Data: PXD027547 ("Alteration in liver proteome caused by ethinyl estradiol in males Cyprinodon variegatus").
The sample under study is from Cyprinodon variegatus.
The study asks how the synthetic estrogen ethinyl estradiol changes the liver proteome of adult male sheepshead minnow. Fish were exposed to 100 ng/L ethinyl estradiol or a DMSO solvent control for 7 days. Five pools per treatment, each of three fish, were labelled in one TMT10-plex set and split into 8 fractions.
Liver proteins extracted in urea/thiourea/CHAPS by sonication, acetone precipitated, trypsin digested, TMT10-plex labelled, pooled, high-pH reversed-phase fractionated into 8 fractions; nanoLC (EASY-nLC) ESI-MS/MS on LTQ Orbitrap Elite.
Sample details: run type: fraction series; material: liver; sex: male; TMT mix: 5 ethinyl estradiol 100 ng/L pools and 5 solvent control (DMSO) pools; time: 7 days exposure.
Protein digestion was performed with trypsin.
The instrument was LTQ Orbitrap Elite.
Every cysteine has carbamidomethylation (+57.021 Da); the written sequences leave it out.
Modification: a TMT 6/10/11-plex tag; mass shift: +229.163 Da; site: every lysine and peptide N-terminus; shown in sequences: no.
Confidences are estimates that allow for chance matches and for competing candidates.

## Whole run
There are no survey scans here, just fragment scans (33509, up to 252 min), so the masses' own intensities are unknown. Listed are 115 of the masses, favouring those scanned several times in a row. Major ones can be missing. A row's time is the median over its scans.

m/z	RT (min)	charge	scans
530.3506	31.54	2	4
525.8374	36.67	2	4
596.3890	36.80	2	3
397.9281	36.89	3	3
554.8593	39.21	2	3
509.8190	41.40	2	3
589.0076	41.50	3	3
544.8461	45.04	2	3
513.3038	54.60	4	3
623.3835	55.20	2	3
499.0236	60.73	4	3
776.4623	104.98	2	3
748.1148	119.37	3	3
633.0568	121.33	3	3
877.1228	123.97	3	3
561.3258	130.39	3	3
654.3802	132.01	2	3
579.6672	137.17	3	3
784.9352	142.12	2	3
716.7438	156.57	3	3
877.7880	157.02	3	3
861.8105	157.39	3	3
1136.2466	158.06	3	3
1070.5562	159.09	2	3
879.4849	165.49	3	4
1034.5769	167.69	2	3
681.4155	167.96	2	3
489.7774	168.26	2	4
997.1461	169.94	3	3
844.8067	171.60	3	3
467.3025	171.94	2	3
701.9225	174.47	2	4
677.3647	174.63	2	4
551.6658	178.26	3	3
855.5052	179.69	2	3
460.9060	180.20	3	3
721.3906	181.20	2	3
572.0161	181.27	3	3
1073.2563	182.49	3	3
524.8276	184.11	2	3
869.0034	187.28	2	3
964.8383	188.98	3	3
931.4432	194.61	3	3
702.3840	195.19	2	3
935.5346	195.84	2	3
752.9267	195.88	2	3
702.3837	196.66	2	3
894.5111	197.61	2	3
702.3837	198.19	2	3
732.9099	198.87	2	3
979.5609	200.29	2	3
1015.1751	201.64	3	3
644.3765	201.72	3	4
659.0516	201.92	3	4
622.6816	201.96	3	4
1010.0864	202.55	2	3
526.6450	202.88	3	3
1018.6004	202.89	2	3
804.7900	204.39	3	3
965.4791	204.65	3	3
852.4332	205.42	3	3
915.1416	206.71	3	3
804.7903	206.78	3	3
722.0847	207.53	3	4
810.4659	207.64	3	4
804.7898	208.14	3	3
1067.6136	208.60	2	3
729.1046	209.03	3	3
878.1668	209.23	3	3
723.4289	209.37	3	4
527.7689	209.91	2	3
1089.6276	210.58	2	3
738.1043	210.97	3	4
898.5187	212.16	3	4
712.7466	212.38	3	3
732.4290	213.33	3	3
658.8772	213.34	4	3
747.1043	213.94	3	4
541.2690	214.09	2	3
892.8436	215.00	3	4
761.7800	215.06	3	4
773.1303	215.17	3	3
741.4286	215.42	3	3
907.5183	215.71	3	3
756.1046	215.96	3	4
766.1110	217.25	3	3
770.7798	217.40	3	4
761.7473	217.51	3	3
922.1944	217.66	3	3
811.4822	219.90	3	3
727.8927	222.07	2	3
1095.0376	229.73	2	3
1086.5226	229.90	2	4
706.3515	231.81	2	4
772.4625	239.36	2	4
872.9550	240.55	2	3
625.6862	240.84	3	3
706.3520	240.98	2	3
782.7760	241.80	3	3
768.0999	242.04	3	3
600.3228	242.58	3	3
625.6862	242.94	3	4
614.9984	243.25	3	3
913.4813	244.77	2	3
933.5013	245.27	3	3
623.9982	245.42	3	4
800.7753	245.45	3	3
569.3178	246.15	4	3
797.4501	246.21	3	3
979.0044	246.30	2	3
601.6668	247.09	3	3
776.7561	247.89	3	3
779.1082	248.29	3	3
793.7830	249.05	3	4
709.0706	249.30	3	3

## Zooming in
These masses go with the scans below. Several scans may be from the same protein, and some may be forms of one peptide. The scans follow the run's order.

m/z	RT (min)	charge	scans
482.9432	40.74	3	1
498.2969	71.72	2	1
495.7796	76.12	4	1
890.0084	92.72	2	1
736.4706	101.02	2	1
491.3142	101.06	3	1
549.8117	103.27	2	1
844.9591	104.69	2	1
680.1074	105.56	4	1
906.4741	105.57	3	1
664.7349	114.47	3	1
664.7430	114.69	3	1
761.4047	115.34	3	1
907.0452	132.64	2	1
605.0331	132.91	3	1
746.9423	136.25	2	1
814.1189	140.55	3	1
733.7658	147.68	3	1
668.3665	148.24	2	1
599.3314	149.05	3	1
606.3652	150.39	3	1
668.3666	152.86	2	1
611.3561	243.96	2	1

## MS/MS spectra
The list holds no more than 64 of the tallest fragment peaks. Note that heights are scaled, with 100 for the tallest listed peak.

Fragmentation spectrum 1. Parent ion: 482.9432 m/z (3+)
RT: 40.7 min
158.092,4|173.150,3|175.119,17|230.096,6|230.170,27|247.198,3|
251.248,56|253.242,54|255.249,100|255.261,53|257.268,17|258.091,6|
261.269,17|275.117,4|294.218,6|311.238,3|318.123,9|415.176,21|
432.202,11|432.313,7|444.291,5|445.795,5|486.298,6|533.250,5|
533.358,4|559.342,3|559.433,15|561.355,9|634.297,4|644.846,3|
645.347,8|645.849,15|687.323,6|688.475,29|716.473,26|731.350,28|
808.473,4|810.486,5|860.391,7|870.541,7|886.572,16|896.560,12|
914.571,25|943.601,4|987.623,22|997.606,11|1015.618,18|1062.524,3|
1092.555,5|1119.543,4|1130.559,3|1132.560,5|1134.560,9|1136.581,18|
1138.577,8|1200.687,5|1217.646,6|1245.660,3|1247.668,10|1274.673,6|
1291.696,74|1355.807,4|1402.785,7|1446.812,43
Peak labels: 158.092 [y1-NH3], 175.119 [y1], 230.170 [tag ion], 294.218 [b1 2+], 318.123 [y2-NH3], 415.176 [y3-NH3], 432.202 [y3], 533.250 [y4], 559.433 [a1], 634.297 [y5], 688.475 [a2], 716.473 [b2], 731.350 [y6], 860.391 [y7], 886.572 [a4], 896.560 [b4-H2O], 914.571 [b4], 987.623 [a5], 997.606 [b5-H2O], 1015.618 [b5], 1446.812 [parent]
Likeliest peptide: KEPTTPCR
Confidence: 0.99

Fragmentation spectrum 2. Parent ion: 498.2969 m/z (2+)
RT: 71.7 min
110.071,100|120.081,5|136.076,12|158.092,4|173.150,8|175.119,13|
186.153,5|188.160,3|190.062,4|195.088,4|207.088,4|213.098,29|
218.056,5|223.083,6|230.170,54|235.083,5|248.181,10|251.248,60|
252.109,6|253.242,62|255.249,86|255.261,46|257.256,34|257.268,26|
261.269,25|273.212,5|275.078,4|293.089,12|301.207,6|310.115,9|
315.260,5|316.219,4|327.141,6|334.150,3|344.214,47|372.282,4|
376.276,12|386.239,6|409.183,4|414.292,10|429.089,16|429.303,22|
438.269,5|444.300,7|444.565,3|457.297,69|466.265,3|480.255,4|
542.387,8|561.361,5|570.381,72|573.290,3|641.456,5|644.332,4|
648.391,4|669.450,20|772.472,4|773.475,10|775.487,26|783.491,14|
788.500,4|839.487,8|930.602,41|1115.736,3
Peak labels: 110.071 [H immonium], 195.088 [y2-H2O], 213.098 [y2], 230.170 [tag ion], 310.115 [y3-NH3], 316.219 [a1], 327.141 [y3], 344.214 [b1], 409.183 [y4-NH3], 429.303 [a2], 457.297 [b2], 542.387 [a3], 570.381 [b3], 641.456 [a4], 669.450 [b4], 783.491 [b5]
Likeliest peptide: NLLVNHG
Confidence: 0.95

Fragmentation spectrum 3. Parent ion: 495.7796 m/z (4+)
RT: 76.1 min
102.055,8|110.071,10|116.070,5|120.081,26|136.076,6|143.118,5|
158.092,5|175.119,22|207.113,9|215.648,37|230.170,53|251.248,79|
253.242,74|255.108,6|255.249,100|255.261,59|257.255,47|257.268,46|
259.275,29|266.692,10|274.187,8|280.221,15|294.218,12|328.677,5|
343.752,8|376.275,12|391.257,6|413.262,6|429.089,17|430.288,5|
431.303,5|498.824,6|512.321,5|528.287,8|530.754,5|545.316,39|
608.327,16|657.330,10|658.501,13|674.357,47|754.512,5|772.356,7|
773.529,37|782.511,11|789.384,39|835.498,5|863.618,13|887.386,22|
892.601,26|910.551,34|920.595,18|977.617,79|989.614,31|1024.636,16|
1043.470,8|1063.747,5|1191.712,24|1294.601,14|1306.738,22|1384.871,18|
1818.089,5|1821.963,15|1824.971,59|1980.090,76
Peak labels: 102.055 [E immonium], 120.081 [F immonium], 158.092 [y1-NH3], 175.119 [y1], 215.648 [y3 2+], 230.170 [tag ion], 274.187 [y2], 294.218 [b1 2+], 328.677 [y5-H2O 2+], 343.752 [b2 2+], 413.262 [y3-NH3], 430.288 [y3], 528.287 [y4-NH3], 530.754 [y9 2+], 545.316 [y4], 657.330 [y5-NH3], 658.501 [a2], 674.357 [y5], 772.356 [y6-NH3], 773.529 [b3], 789.384 [y6], 887.386 [y7-NH3], 892.601 [a4], 920.595 [b4], 977.617 [b5], 1043.470 [y9-NH3], 1191.712 [b7], 1294.601 [y11], 1306.738 [b8], 1980.090 [parent]
Likeliest peptide: KVSFGVDDEDRVR
Confidence: 0.99

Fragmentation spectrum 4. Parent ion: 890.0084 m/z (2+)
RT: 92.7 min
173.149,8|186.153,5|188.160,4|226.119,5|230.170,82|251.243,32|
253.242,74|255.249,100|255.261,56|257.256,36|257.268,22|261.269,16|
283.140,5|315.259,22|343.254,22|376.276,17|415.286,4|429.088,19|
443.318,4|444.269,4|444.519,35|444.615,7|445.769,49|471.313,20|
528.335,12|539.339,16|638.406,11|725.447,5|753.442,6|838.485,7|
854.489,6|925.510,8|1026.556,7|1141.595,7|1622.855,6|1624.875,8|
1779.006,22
Peak labels: 230.170 [tag ion], 283.140 [internal QGP], 315.259 [a1], 343.254 [b1], 376.276 [y1], 443.318 [a2], 471.313 [b2], 528.335 [b3], 539.339 [y2], 638.406 [y3], 725.447 [a5], 753.442 [b5], 838.485 [y5], 854.489 [b6], 925.510 [y6], 1026.556 [y7], 1141.595 [b9], 1779.006 [parent]
Likeliest peptide: LQGPQTSAEVYK
Confidence: 0.99

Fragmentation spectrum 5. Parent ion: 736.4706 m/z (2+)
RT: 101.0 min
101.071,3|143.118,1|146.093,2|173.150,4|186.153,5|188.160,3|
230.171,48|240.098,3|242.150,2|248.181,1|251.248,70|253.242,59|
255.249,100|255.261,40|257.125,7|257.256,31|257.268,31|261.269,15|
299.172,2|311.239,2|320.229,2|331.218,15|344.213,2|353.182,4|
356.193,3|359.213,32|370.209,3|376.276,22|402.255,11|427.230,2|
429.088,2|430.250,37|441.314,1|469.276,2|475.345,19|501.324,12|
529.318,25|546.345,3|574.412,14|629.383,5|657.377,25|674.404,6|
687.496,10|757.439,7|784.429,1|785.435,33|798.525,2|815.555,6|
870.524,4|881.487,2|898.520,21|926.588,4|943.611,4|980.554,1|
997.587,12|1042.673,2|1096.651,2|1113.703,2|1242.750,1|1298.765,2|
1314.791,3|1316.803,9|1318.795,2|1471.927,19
Peak labels: 101.071 [Q immonium], 230.171 [tag ion], 299.172 [internal AVQ], 331.218 [a1], 356.193 [internal VQQ], 359.213 [b1], 370.209 [internal QQL], 376.276 [y1], 402.255 [a2], 427.230 [internal AVQQ], 430.250 [b2], 469.276 [internal VQQL], 475.345 [y2], 501.324 [a3], 529.318 [b3], 574.412 [y3], 629.383 [a4], 657.377 [b4], 687.496 [y4], 757.439 [a5], 785.435 [b5], 798.525 [y5-NH3], 815.555 [y5], 870.524 [a6], 881.487 [b6-NH3], 898.520 [b6], 926.588 [y6-NH3], 943.611 [y6], 980.554 [b7-NH3], 997.587 [b7], 1042.673 [y7], 1096.651 [b8], 1471.927 [parent]
Likeliest peptide: EAVQQLVVK
Confidence: 0.99

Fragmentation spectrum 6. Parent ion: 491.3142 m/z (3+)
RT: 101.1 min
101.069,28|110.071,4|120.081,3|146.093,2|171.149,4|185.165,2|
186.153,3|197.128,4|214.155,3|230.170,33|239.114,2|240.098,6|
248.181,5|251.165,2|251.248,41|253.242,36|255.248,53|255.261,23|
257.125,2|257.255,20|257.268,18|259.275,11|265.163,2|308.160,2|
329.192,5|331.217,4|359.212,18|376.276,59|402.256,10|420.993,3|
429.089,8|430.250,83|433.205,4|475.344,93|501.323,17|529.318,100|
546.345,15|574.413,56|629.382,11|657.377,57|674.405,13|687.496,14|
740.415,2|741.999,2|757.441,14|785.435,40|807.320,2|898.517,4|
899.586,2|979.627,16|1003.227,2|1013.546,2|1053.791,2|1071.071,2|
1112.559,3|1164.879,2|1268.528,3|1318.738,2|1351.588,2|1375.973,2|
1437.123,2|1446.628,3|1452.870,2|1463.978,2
The same neutral mass as scan 5, in a different charge state and at about the same time. Shared peaks include that scan's b3, b4, b5, b6, y1, y2, y3 and y4.
Peak labels: 101.069 [Q immonium], 230.170 [tag ion], 257.125 [internal QQ], 331.217 [a1], 359.212 [b1], 376.276 [y1], 402.256 [a2], 430.250 [b2], 475.344 [y2], 501.323 [a3], 529.318 [b3], 574.413 [y3], 629.382 [a4], 657.377 [b4], 687.496 [y4], 757.441 [a5], 785.435 [b5], 898.517 [b6]
Likeliest peptide: EAVQQLVVK
Confidence: 0.99

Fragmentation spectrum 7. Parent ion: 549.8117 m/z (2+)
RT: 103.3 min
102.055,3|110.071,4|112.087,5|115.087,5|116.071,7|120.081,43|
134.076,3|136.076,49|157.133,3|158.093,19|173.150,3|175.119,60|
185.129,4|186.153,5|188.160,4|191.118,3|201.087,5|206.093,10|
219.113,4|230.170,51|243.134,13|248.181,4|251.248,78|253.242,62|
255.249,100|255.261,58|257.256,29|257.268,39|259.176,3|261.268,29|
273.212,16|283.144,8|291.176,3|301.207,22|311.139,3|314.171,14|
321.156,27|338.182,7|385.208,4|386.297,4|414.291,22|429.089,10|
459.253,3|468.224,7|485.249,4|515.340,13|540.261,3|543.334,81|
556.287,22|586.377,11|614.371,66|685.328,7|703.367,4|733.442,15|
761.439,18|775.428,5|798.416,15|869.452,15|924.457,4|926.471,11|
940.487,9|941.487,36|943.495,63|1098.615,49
Peak labels: 102.055 [E immonium], 112.087 [R-NH3 immonium], 120.081 [F immonium], 136.076 [Y immonium], 158.093 [y1-NH3], 175.119 [y1], 230.170 [tag ion], 273.212 [a1], 301.207 [b1], 314.171 [internal LEA], 321.156 [y2-NH3], 338.182 [y2], 386.297 [a2], 414.291 [b2], 468.224 [y3-NH3], 485.249 [y3], 515.340 [a3], 543.334 [b3], 556.287 [y4], 586.377 [a4], 614.371 [b4], 685.328 [y5], 733.442 [a5], 761.439 [b5], 798.416 [y6], 1098.615 [parent]
Likeliest peptide: ALEAFYR
Confidence: 0.99

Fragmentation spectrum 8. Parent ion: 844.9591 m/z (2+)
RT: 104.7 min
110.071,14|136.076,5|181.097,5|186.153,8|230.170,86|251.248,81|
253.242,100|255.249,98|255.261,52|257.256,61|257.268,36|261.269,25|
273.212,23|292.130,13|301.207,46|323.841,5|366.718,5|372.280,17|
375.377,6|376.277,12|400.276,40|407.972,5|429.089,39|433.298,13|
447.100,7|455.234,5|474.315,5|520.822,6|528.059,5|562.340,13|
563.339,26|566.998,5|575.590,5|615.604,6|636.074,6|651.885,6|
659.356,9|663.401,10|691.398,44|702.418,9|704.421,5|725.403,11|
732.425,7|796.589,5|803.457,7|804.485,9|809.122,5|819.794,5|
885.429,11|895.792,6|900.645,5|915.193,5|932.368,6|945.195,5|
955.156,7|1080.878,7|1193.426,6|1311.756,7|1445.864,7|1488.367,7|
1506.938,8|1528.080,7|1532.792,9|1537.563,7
Peak labels: 136.076 [Y immonium], 230.170 [tag ion], 273.212 [a1], 301.207 [b1], 372.280 [a2], 376.277 [y1], 400.276 [b2], 433.298 [y2], 562.340 [y3], 563.339 [b3], 663.401 [a4], 691.398 [b4], 725.403 [y4], 804.485 [b5], 885.429 [y5]
Likeliest peptide: AVYQICYEGK
Confidence: 0.99

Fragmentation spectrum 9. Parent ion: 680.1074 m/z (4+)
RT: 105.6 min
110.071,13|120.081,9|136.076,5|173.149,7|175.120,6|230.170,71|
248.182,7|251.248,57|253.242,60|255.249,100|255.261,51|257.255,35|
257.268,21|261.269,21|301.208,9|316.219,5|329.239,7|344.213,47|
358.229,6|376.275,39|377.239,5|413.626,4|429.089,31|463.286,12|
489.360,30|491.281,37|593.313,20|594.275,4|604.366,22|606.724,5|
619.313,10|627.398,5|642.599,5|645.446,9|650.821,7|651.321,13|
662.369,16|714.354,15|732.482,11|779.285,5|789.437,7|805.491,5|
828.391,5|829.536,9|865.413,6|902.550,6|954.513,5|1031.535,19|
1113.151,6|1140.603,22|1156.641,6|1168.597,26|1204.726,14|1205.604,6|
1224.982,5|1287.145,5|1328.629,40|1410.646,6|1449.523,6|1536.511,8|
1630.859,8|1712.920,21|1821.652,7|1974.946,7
Peak labels: 110.071 [H immonium], 230.170 [tag ion], 329.239 [b1], 358.229 [y5-NH3 2+], 376.275 [y1], 489.360 [y2], 645.446 [y4], 714.354 [b11 2+], 732.482 [y5], 789.437 [b5], 828.391 [b14-NH3 2+], 829.536 [y6], 1031.535 [b8], 1140.603 [a9], 1168.597 [b9], 1328.629 [b10]
Likeliest peptide: VTLMDQGGHCVASSSEPSGVLK
Confidence: 0.99

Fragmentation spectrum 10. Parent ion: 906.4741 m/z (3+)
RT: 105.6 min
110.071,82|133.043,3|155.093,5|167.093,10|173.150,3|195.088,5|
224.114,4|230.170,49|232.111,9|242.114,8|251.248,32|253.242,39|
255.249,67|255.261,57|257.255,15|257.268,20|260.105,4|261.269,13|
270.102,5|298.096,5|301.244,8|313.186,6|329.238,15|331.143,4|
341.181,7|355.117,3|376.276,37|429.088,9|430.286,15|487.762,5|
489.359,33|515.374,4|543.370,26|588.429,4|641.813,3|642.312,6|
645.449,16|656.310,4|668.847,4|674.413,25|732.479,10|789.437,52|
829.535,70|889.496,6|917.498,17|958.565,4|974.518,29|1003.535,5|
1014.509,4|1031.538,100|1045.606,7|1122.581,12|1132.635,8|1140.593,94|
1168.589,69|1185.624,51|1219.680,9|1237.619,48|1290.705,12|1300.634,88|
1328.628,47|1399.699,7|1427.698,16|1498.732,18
The same neutral mass as scan 9, in a different charge state and at about the same time. Shared peaks include that scan's b8, b9, b10, y1, y2, y4, y5 and y6.
Peak labels: 110.071 [H immonium], 133.043 [C(cam) immonium], 167.093 [internal GH-CO], 195.088 [internal GH], 230.170 [tag ion], 232.111 [internal CV-CO], 242.114 [internal PSG], 260.105 [internal CV], 270.102 [internal HC-CO], 298.096 [internal HC], 301.244 [a1], 329.238 [b1], 331.143 [internal CVA], 341.181 [internal PSGV], 355.117 [internal GHC], 376.276 [y1], 430.286 [b2], 489.359 [y2], 515.374 [a3], 543.370 [b3], 588.429 [y3], 645.449 [y4], 656.310 [b10-NH3 2+], 674.413 [b4], 732.479 [y5], 789.437 [b5], 829.535 [y6], 889.496 [a6], 917.498 [b6], 974.518 [b7], 1014.509 [b8-NH3], 1031.538 [b8], 1045.606 [y8], 1132.635 [y9], 1168.589 [b9], 1219.680 [y10], 1290.705 [y11], 1300.634 [a10], 1328.628 [b10], 1399.699 [a11], 1427.698 [b11], 1498.732 [b12]
Likeliest peptide: VTLMDQGGHCVASSSEPSGVLK
Confidence: 0.99

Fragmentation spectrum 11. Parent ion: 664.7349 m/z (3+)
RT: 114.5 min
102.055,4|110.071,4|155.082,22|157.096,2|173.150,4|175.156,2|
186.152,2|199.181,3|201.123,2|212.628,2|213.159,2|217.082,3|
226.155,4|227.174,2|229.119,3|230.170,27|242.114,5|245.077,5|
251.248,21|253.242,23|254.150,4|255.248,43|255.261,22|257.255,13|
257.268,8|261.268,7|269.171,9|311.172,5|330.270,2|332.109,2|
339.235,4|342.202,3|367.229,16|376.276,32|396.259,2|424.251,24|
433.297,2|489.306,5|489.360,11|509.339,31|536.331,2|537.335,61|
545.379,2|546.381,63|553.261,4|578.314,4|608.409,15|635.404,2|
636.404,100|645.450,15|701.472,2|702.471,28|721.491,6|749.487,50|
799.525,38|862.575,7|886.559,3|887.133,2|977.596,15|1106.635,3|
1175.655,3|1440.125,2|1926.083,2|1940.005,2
Peak labels: 102.055 [E immonium], 110.071 [H immonium], 155.082 [internal PG], 157.096 [internal GV], 199.181 [internal LI-CO], 201.123 [internal ID-CO], 212.628 [b2 2+], 213.159 [internal IV], 217.082 [internal ES], 227.174 [internal LI], 229.119 [internal ID], 230.170 [tag ion], 242.114 [internal SPG], 245.077 [internal DE], 254.150 [internal PGV], 269.171 [b3 2+], 311.172 [internal PGVG], 332.109 [internal DES], 339.235 [a1], 342.202 [internal LID], 367.229 [b1], 376.276 [y1], 396.259 [a2], 424.251 [b2], 489.306 [b7 2+], 489.360 [y2], 509.339 [a3], 537.335 [b3], 546.381 [y3], 608.409 [a4], 636.404 [b4], 645.450 [y4], 702.471 [y5], 721.491 [a5], 749.487 [b5], 799.525 [y6], 862.575 [b6], 886.559 [y7], 977.596 [b7], 1106.635 [b8], 1175.655 [b9-H2O]
Likeliest peptide: HGIVLIDESPGVGIK
Confidence: 0.99

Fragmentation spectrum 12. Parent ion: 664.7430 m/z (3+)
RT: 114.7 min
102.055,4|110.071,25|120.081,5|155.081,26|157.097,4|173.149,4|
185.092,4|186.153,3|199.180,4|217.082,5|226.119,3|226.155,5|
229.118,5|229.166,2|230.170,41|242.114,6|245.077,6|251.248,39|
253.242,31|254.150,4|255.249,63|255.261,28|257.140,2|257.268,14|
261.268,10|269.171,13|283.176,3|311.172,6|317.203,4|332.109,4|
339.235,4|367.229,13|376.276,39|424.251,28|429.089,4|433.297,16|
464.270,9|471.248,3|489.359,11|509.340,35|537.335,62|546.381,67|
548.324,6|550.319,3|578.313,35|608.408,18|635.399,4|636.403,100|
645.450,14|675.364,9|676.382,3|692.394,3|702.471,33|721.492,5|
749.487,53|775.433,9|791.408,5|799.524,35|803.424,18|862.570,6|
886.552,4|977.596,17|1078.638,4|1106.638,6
Same precursor as scan 11 and at about the same time. Recurring here: scan 11's b8, y1, y2, y3, y4, y5, y6 and y7.
Peak labels: 102.055 [E immonium], 110.071 [H immonium], 155.081 [internal PG], 157.097 [internal GV], 185.092 [internal SP], 217.082 [internal ES], 229.118 [internal ID], 230.170 [tag ion], 242.114 [internal SPG], 245.077 [internal DE], 254.150 [internal PGV], 269.171 [b3 2+], 311.172 [internal PGVG], 332.109 [internal DES], 339.235 [a1], 367.229 [b1], 376.276 [y1], 424.251 [b2], 471.248 [internal LIDE], 489.359 [y2], 509.340 [a3], 537.335 [b3], 546.381 [y3], 608.408 [a4], 636.403 [b4], 645.450 [y4], 702.471 [y5], 721.492 [a5], 749.487 [b5], 799.524 [y6], 862.570 [b6], 886.552 [y7], 977.596 [b7], 1106.638 [b8]
Likeliest peptide: HGIVLIDESPGVGIK
Confidence: 0.90

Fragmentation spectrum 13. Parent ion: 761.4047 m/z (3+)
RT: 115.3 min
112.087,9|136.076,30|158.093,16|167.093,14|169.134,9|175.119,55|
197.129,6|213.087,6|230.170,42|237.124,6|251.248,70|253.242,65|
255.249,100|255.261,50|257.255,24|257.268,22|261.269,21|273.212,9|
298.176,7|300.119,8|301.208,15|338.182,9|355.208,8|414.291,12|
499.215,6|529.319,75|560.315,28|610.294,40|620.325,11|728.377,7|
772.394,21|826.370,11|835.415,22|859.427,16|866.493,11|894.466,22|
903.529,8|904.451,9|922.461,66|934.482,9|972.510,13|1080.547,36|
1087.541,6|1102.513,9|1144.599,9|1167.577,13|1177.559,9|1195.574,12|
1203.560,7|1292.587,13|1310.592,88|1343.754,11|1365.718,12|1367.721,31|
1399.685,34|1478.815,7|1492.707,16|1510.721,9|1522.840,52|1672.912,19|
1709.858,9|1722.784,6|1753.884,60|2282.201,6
Peak labels: 112.087 [R-NH3 immonium], 136.076 [Y immonium], 158.093 [y1-NH3], 175.119 [y1], 230.170 [tag ion], 273.212 [a1], 298.176 [internal PVT], 301.208 [b1], 355.208 [internal PTR], 414.291 [b2], 529.319 [b3], 610.294 [y5], 826.370 [y7], 866.493 [b6-NH3], 1102.513 [y9], 1203.560 [y10], 1343.754 [b10], 1399.685 [y12], 1672.912 [b13], 1753.884 [y15], 2282.201 [parent]
Likeliest peptide: ALDPTRPVTYITDSNYAR
Confidence: 0.99
Probably mixed in: GAFDTNVVTLTR (2+, m/z 761.93): 620.325 [b4], 835.415 [b6], 903.529 [y8], 934.482 [b7]

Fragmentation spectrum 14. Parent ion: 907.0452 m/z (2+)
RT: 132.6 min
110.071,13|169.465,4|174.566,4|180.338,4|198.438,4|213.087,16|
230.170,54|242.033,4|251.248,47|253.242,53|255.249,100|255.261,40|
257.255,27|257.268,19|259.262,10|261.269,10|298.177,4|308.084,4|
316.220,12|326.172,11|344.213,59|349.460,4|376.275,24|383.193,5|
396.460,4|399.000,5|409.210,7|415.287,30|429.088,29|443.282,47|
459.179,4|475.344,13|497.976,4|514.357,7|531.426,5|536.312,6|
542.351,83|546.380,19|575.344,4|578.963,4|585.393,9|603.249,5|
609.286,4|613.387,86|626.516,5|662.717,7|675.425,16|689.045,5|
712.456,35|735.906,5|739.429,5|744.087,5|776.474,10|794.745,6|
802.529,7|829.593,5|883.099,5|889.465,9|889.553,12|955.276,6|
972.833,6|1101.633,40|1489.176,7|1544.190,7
Peak labels: 213.087 [internal PD], 230.170 [tag ion], 316.220 [a1], 326.172 [internal PDI], 344.213 [b1], 376.275 [y1], 383.193 [internal AVPD], 415.287 [a2], 443.282 [b2], 475.344 [y2], 514.357 [a3], 542.351 [b3], 546.380 [y3], 585.393 [a4], 613.387 [b4], 675.425 [y4], 712.456 [b5], 776.474 [y5], 889.553 [y6], 1101.633 [y8]
Likeliest peptide: NVVAVPDITEAVK
Confidence: 0.99

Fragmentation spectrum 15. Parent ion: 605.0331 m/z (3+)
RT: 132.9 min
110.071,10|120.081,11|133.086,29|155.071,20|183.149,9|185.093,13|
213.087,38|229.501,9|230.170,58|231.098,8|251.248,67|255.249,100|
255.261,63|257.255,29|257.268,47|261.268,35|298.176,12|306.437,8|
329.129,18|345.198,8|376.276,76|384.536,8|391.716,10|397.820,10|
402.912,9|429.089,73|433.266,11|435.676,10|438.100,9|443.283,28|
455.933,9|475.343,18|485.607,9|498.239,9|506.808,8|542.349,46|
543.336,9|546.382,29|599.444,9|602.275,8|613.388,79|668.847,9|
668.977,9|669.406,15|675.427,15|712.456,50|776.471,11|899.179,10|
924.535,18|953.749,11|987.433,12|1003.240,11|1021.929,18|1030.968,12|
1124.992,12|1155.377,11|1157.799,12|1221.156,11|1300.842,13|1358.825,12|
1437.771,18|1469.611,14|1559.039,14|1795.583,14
Same neutral mass as scan 14, at another charge and at about the same time. Recurring here: scan 14's b3, b4, b5, y1, y2, y3, y4 and y5.
Peak labels: 230.170 [tag ion], 376.276 [y1], 443.283 [b2], 475.343 [y2], 542.349 [b3], 546.382 [y3], 613.388 [b4], 675.427 [y4], 712.456 [b5], 776.471 [y5], 924.535 [b7]
Likeliest peptide: NVVAVPDITEAVK
Confidence: 0.99

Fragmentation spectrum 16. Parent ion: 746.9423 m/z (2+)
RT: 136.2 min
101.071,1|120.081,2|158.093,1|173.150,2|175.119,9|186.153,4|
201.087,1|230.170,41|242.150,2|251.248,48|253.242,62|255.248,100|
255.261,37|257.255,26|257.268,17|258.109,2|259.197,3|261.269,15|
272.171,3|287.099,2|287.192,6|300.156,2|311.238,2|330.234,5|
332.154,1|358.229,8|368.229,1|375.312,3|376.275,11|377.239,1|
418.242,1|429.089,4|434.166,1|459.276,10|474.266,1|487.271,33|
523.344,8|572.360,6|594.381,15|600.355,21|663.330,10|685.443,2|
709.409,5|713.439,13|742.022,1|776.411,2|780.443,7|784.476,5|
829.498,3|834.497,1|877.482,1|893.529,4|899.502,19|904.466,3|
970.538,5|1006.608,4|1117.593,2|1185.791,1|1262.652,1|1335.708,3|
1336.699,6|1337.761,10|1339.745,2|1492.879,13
Peak labels: 120.081 [F immonium], 230.170 [tag ion], 258.109 [internal ADA], 259.197 [a1], 287.192 [b1], 300.156 [internal LAD], 330.234 [a2], 358.229 [b2], 376.275 [y1], 459.276 [a3], 487.271 [b3], 523.344 [y2], 572.360 [a4], 594.381 [y3], 600.355 [b4], 685.443 [a5], 709.409 [y4], 713.439 [b5], 780.443 [y5], 784.476 [b6], 893.529 [y6], 899.502 [b7], 970.538 [b8], 1006.608 [y7], 1492.879 [parent]
Likeliest peptide: GAEILADAFK
Confidence: 0.99

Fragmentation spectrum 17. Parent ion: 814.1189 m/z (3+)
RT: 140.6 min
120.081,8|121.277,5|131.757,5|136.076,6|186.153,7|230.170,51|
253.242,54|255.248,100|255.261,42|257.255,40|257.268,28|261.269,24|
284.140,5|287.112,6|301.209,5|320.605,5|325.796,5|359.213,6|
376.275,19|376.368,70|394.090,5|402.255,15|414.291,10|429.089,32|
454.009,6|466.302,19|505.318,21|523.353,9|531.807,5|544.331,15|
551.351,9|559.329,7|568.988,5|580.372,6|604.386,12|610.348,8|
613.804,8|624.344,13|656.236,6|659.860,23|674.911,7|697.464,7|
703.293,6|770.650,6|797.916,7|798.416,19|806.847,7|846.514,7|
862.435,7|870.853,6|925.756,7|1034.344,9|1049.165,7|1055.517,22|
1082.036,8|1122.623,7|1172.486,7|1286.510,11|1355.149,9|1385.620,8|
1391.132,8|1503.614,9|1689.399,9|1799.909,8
Peak labels: 120.081 [F immonium], 230.170 [tag ion], 376.275 [y1], 402.255 [b3 2+], 505.318 [y2], 544.331 [b6 2+], 604.386 [y3], 624.344 [b7 2+], 659.860 [b8 2+], 797.916 [b10 2+], 846.514 [y5], 862.435 [b11 2+], 1122.623 [y7]
Likeliest peptide: TKDGVQCAFEELVEK
Confidence: 0.99

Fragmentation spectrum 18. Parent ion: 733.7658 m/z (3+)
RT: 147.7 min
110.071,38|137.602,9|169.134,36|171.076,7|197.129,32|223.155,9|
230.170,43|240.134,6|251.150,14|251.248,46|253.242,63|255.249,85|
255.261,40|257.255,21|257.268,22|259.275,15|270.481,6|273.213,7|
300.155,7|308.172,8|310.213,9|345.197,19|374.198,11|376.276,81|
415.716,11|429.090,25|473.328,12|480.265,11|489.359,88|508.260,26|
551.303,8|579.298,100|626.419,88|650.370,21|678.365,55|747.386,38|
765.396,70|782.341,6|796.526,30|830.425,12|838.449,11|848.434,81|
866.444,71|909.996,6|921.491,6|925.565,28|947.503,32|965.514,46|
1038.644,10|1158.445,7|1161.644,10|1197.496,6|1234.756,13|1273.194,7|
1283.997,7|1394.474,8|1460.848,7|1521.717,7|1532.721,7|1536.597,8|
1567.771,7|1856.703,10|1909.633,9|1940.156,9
Peak labels: 110.071 [H immonium], 169.134 [internal VP-CO], 197.129 [internal VP], 223.155 [internal LH-CO], 230.170 [tag ion], 251.150 [internal LH], 300.155 [internal LEG], 308.172 [internal GLH], 310.213 [internal PVL], 345.197 [b1], 376.276 [y1], 480.265 [a2], 489.359 [y2], 508.260 [b2], 551.303 [a3], 579.298 [b3], 626.419 [y3], 650.370 [a4], 678.365 [b4], 747.386 [b5-H2O], 765.396 [b5], 796.526 [y5], 838.449 [a6], 848.434 [b6-H2O], 866.444 [b6], 925.565 [y6], 947.503 [b7-H2O], 965.514 [b7], 1038.644 [y7], 1161.644 [b9]
Likeliest peptide: DYAVSTVPVLEGLHLK
Confidence: 0.99

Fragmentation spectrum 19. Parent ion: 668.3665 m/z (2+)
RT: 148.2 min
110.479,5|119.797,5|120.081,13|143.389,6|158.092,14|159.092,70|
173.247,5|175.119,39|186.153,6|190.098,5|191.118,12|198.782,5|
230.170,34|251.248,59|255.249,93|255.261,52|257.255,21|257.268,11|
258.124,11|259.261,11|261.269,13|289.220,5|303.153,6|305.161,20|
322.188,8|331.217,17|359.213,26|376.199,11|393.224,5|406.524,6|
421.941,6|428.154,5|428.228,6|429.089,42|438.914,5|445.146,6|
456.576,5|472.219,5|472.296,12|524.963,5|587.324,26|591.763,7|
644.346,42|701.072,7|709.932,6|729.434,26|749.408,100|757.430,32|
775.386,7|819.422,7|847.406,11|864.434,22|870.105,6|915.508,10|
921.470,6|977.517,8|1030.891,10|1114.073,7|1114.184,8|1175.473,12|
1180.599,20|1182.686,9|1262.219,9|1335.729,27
Peak labels: 120.081 [F immonium], 158.092 [y1-NH3], 159.092 [W immonium], 175.119 [y1], 230.170 [tag ion], 258.124 [internal WA], 305.161 [y2-NH3], 322.188 [y2], 331.217 [a1], 359.213 [b1], 376.199 [y3-NH3], 393.224 [y3], 428.228 [internal GLWA], 472.219 [internal N[Deamidated]GLW], 472.296 [b2], 587.324 [b3], 644.346 [b4], 729.434 [a5], 749.408 [y6], 757.430 [b5], 847.406 [y7-NH3], 864.434 [y7], 977.517 [y8], 1335.729 [parent]
Likeliest peptide: ELN[Deamidated]GLWAFR
Confidence: 0.99

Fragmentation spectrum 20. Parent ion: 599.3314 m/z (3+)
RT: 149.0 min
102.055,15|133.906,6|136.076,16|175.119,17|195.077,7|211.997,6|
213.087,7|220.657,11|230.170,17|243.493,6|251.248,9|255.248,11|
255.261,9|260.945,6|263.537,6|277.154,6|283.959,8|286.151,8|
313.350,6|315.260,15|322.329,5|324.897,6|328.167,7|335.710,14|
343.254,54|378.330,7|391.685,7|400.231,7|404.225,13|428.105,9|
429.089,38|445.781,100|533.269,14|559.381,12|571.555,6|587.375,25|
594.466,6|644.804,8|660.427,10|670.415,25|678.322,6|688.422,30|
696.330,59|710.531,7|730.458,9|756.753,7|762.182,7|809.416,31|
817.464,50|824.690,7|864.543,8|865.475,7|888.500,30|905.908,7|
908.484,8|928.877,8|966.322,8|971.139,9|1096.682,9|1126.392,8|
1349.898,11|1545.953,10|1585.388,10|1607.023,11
Peak labels: 102.055 [E immonium], 136.076 [Y immonium], 175.119 [y1], 230.170 [tag ion], 277.154 [internal IY], 286.151 [y2-NH3], 315.260 [a1], 343.254 [b1], 404.225 [y3], 533.269 [y4], 559.381 [a3], 587.375 [b3], 660.427 [a4], 670.415 [b4-H2O], 678.322 [y5-H2O], 688.422 [b4], 696.330 [y5], 809.416 [y6], 817.464 [b5], 888.500 [b6], 908.484 [y7]
Likeliest peptide: LPFTEAVIYETQR
Confidence: 0.99

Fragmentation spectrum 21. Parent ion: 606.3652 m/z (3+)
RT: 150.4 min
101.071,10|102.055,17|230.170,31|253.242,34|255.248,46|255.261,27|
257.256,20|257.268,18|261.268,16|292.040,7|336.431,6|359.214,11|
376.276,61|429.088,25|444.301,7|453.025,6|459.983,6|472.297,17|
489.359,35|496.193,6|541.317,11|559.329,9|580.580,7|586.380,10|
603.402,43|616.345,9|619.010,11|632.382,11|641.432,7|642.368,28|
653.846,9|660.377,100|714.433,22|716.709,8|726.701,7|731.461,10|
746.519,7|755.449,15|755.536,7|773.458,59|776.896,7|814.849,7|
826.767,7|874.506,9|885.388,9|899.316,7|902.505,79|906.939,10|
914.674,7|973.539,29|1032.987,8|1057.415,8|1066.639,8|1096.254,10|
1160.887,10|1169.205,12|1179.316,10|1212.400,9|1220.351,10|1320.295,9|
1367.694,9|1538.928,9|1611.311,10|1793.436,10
Peak labels: 101.071 [Q immonium], 102.055 [E immonium], 230.170 [tag ion], 359.214 [b1], 376.276 [y1], 444.301 [a2], 472.297 [b2], 489.359 [y2], 541.317 [b3-H2O], 559.329 [b3], 586.380 [y3-NH3], 603.402 [y3], 632.382 [a4], 642.368 [b4-H2O], 660.377 [b4], 714.433 [y4-NH3], 731.461 [y4], 755.449 [b5-H2O], 773.458 [b5], 874.506 [a6], 902.505 [b6], 973.539 [b7]
Likeliest peptide: ELSTLEALQNLK
Confidence: 0.99

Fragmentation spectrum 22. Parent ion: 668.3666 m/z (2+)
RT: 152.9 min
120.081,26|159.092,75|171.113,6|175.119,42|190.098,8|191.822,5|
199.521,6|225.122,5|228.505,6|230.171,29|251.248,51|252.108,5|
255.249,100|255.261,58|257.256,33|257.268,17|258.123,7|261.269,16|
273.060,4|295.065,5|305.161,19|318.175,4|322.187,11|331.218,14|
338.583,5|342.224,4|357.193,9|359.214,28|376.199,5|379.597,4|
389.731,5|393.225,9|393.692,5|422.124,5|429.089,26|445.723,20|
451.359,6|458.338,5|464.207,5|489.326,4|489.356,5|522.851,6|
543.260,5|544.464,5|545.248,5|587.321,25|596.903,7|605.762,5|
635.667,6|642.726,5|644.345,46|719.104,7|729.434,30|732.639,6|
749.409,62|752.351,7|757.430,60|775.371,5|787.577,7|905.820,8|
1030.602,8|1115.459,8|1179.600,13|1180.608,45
Same precursor as scan 19, but 5 min later. Shared peaks include that scan's b1, b3, b4, b5, y1, y2, y3 and y6.
Peak labels: 120.081 [F immonium], 159.092 [W immonium], 175.119 [y1], 230.171 [tag ion], 305.161 [y2-NH3], 322.187 [y2], 331.218 [a1], 357.193 [internal GLW], 359.214 [b1], 376.199 [y3-NH3], 393.225 [y3], 587.321 [b3], 644.345 [b4], 729.434 [a5], 749.409 [y6], 757.430 [b5]
Likeliest peptide: ELN[Deamidated]GLWAFR
Confidence: 0.99

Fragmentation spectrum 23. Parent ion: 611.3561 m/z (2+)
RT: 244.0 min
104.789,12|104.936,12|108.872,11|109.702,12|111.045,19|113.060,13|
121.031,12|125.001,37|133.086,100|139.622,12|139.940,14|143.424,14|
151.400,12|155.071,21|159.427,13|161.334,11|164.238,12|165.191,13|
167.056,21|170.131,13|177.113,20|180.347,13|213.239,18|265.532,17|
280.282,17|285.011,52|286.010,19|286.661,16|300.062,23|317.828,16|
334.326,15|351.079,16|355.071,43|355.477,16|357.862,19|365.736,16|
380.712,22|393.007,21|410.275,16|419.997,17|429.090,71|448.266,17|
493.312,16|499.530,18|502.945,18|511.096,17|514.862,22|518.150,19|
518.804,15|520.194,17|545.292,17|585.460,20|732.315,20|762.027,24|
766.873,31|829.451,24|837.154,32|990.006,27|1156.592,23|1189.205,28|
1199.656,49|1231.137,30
Peak labels: nothing assigned
Likeliest peptide: no confident match

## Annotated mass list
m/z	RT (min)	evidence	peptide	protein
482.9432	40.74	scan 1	KEPTTPCR	Beta-glucuronidase (A0A3Q2D076)
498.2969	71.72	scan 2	NLLVNHG	MICOS complex subunit mic25a-like (A0A3Q2CT11)
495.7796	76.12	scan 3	KVSFGVDDEDRVR	MICOS complex subunit mic25a-like (A0A3Q2CT11)
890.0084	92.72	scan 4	LQGPQTSAEVYK	Glycerol-3-phosphate dehydrogenase [NAD(+)] (A0A3Q2DAX6)
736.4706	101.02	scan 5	EAVQQLVVK	N-myc downstream regulated 1a (A0A3Q2E1Z3)
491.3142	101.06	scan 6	EAVQQLVVK	N-myc downstream regulated 1a (A0A3Q2E1Z3)
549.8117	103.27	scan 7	ALEAFYR	MICOS complex subunit mic25a-like (A0A3Q2CT11)
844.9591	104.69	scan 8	AVYQICYEGK	Glycerol-3-phosphate dehydrogenase [NAD(+)] (A0A3Q2DAX6)
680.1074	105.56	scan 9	VTLMDQGGHCVASSSEPSGVLK	Beta-glucuronidase (A0A3Q2D076)
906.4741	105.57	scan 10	VTLMDQGGHCVASSSEPSGVLK	Beta-glucuronidase (A0A3Q2D076)
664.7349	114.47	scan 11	HGIVLIDESPGVGIK	Beta-glucuronidase (A0A3Q2D076)
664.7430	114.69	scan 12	HGIVLIDESPGVGIK	Beta-glucuronidase (A0A3Q2D076)
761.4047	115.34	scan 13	ALDPTRPVTYITDSNYAR	Beta-glucuronidase (A0A3Q2D076)
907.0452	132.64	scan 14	NVVAVPDITEAVK	Glycerol-3-phosphate dehydrogenase [NAD(+)] (A0A3Q2DAX6)
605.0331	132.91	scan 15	NVVAVPDITEAVK	Glycerol-3-phosphate dehydrogenase [NAD(+)] (A0A3Q2DAX6)
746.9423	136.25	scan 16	GAEILADAFK	Dimethylarginine dimethylaminohydrolase 1 (A0A3Q2DQJ3)
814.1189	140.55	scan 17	TKDGVQCAFEELVEK	small monomeric GTPase (A0A3Q2D3F4)
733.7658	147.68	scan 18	DYAVSTVPVLEGLHLK	Dimethylarginine dimethylaminohydrolase 1 (A0A3Q2DQJ3)
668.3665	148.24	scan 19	ELN[Deamidated]GLWAFR	Beta-glucuronidase (A0A3Q2D076)
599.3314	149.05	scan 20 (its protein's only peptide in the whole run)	LPFTEAVIYETQR	Cytochrome P450 2K4-like (A0A3Q2DC04) (rests on one peptide)
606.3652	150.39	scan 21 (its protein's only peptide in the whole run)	ELSTLEALQNLK	Acidic leucine-rich nuclear phosphoprotein 32 family member (A0A3Q2DMZ2) (rests on one peptide)
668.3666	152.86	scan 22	ELN[Deamidated]GLWAFR	Beta-glucuronidase (A0A3Q2D076)
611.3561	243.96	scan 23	unknown	-

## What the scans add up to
- Scans 1, 9, 10, 11, 12, 13, 19 and 22: 5 peptides of Beta-glucuronidase (A0A3Q2D076). These scans cover residues 34-42, 153-160, 253-274, 392-406 and 465-482 of its 639 residues.
- Scans 2, 3 and 7: 3 peptides of MICOS complex subunit mic25a-like (A0A3Q2CT11). These scans cover residues 10-22, 157-163 and 242-248 of its 248 residues.
- Scans 4, 8, 14 and 15: 3 peptides of Glycerol-3-phosphate dehydrogenase [NAD(+)] (A0A3Q2DAX6). These scans cover residues 72-84, 297-308 and 324-333 of its 349 residues.
- Scans 16 and 18: 2 peptides of Dimethylarginine dimethylaminohydrolase 1 (A0A3Q2DQJ3). These scans cover residues 147-172 of its 282 residues.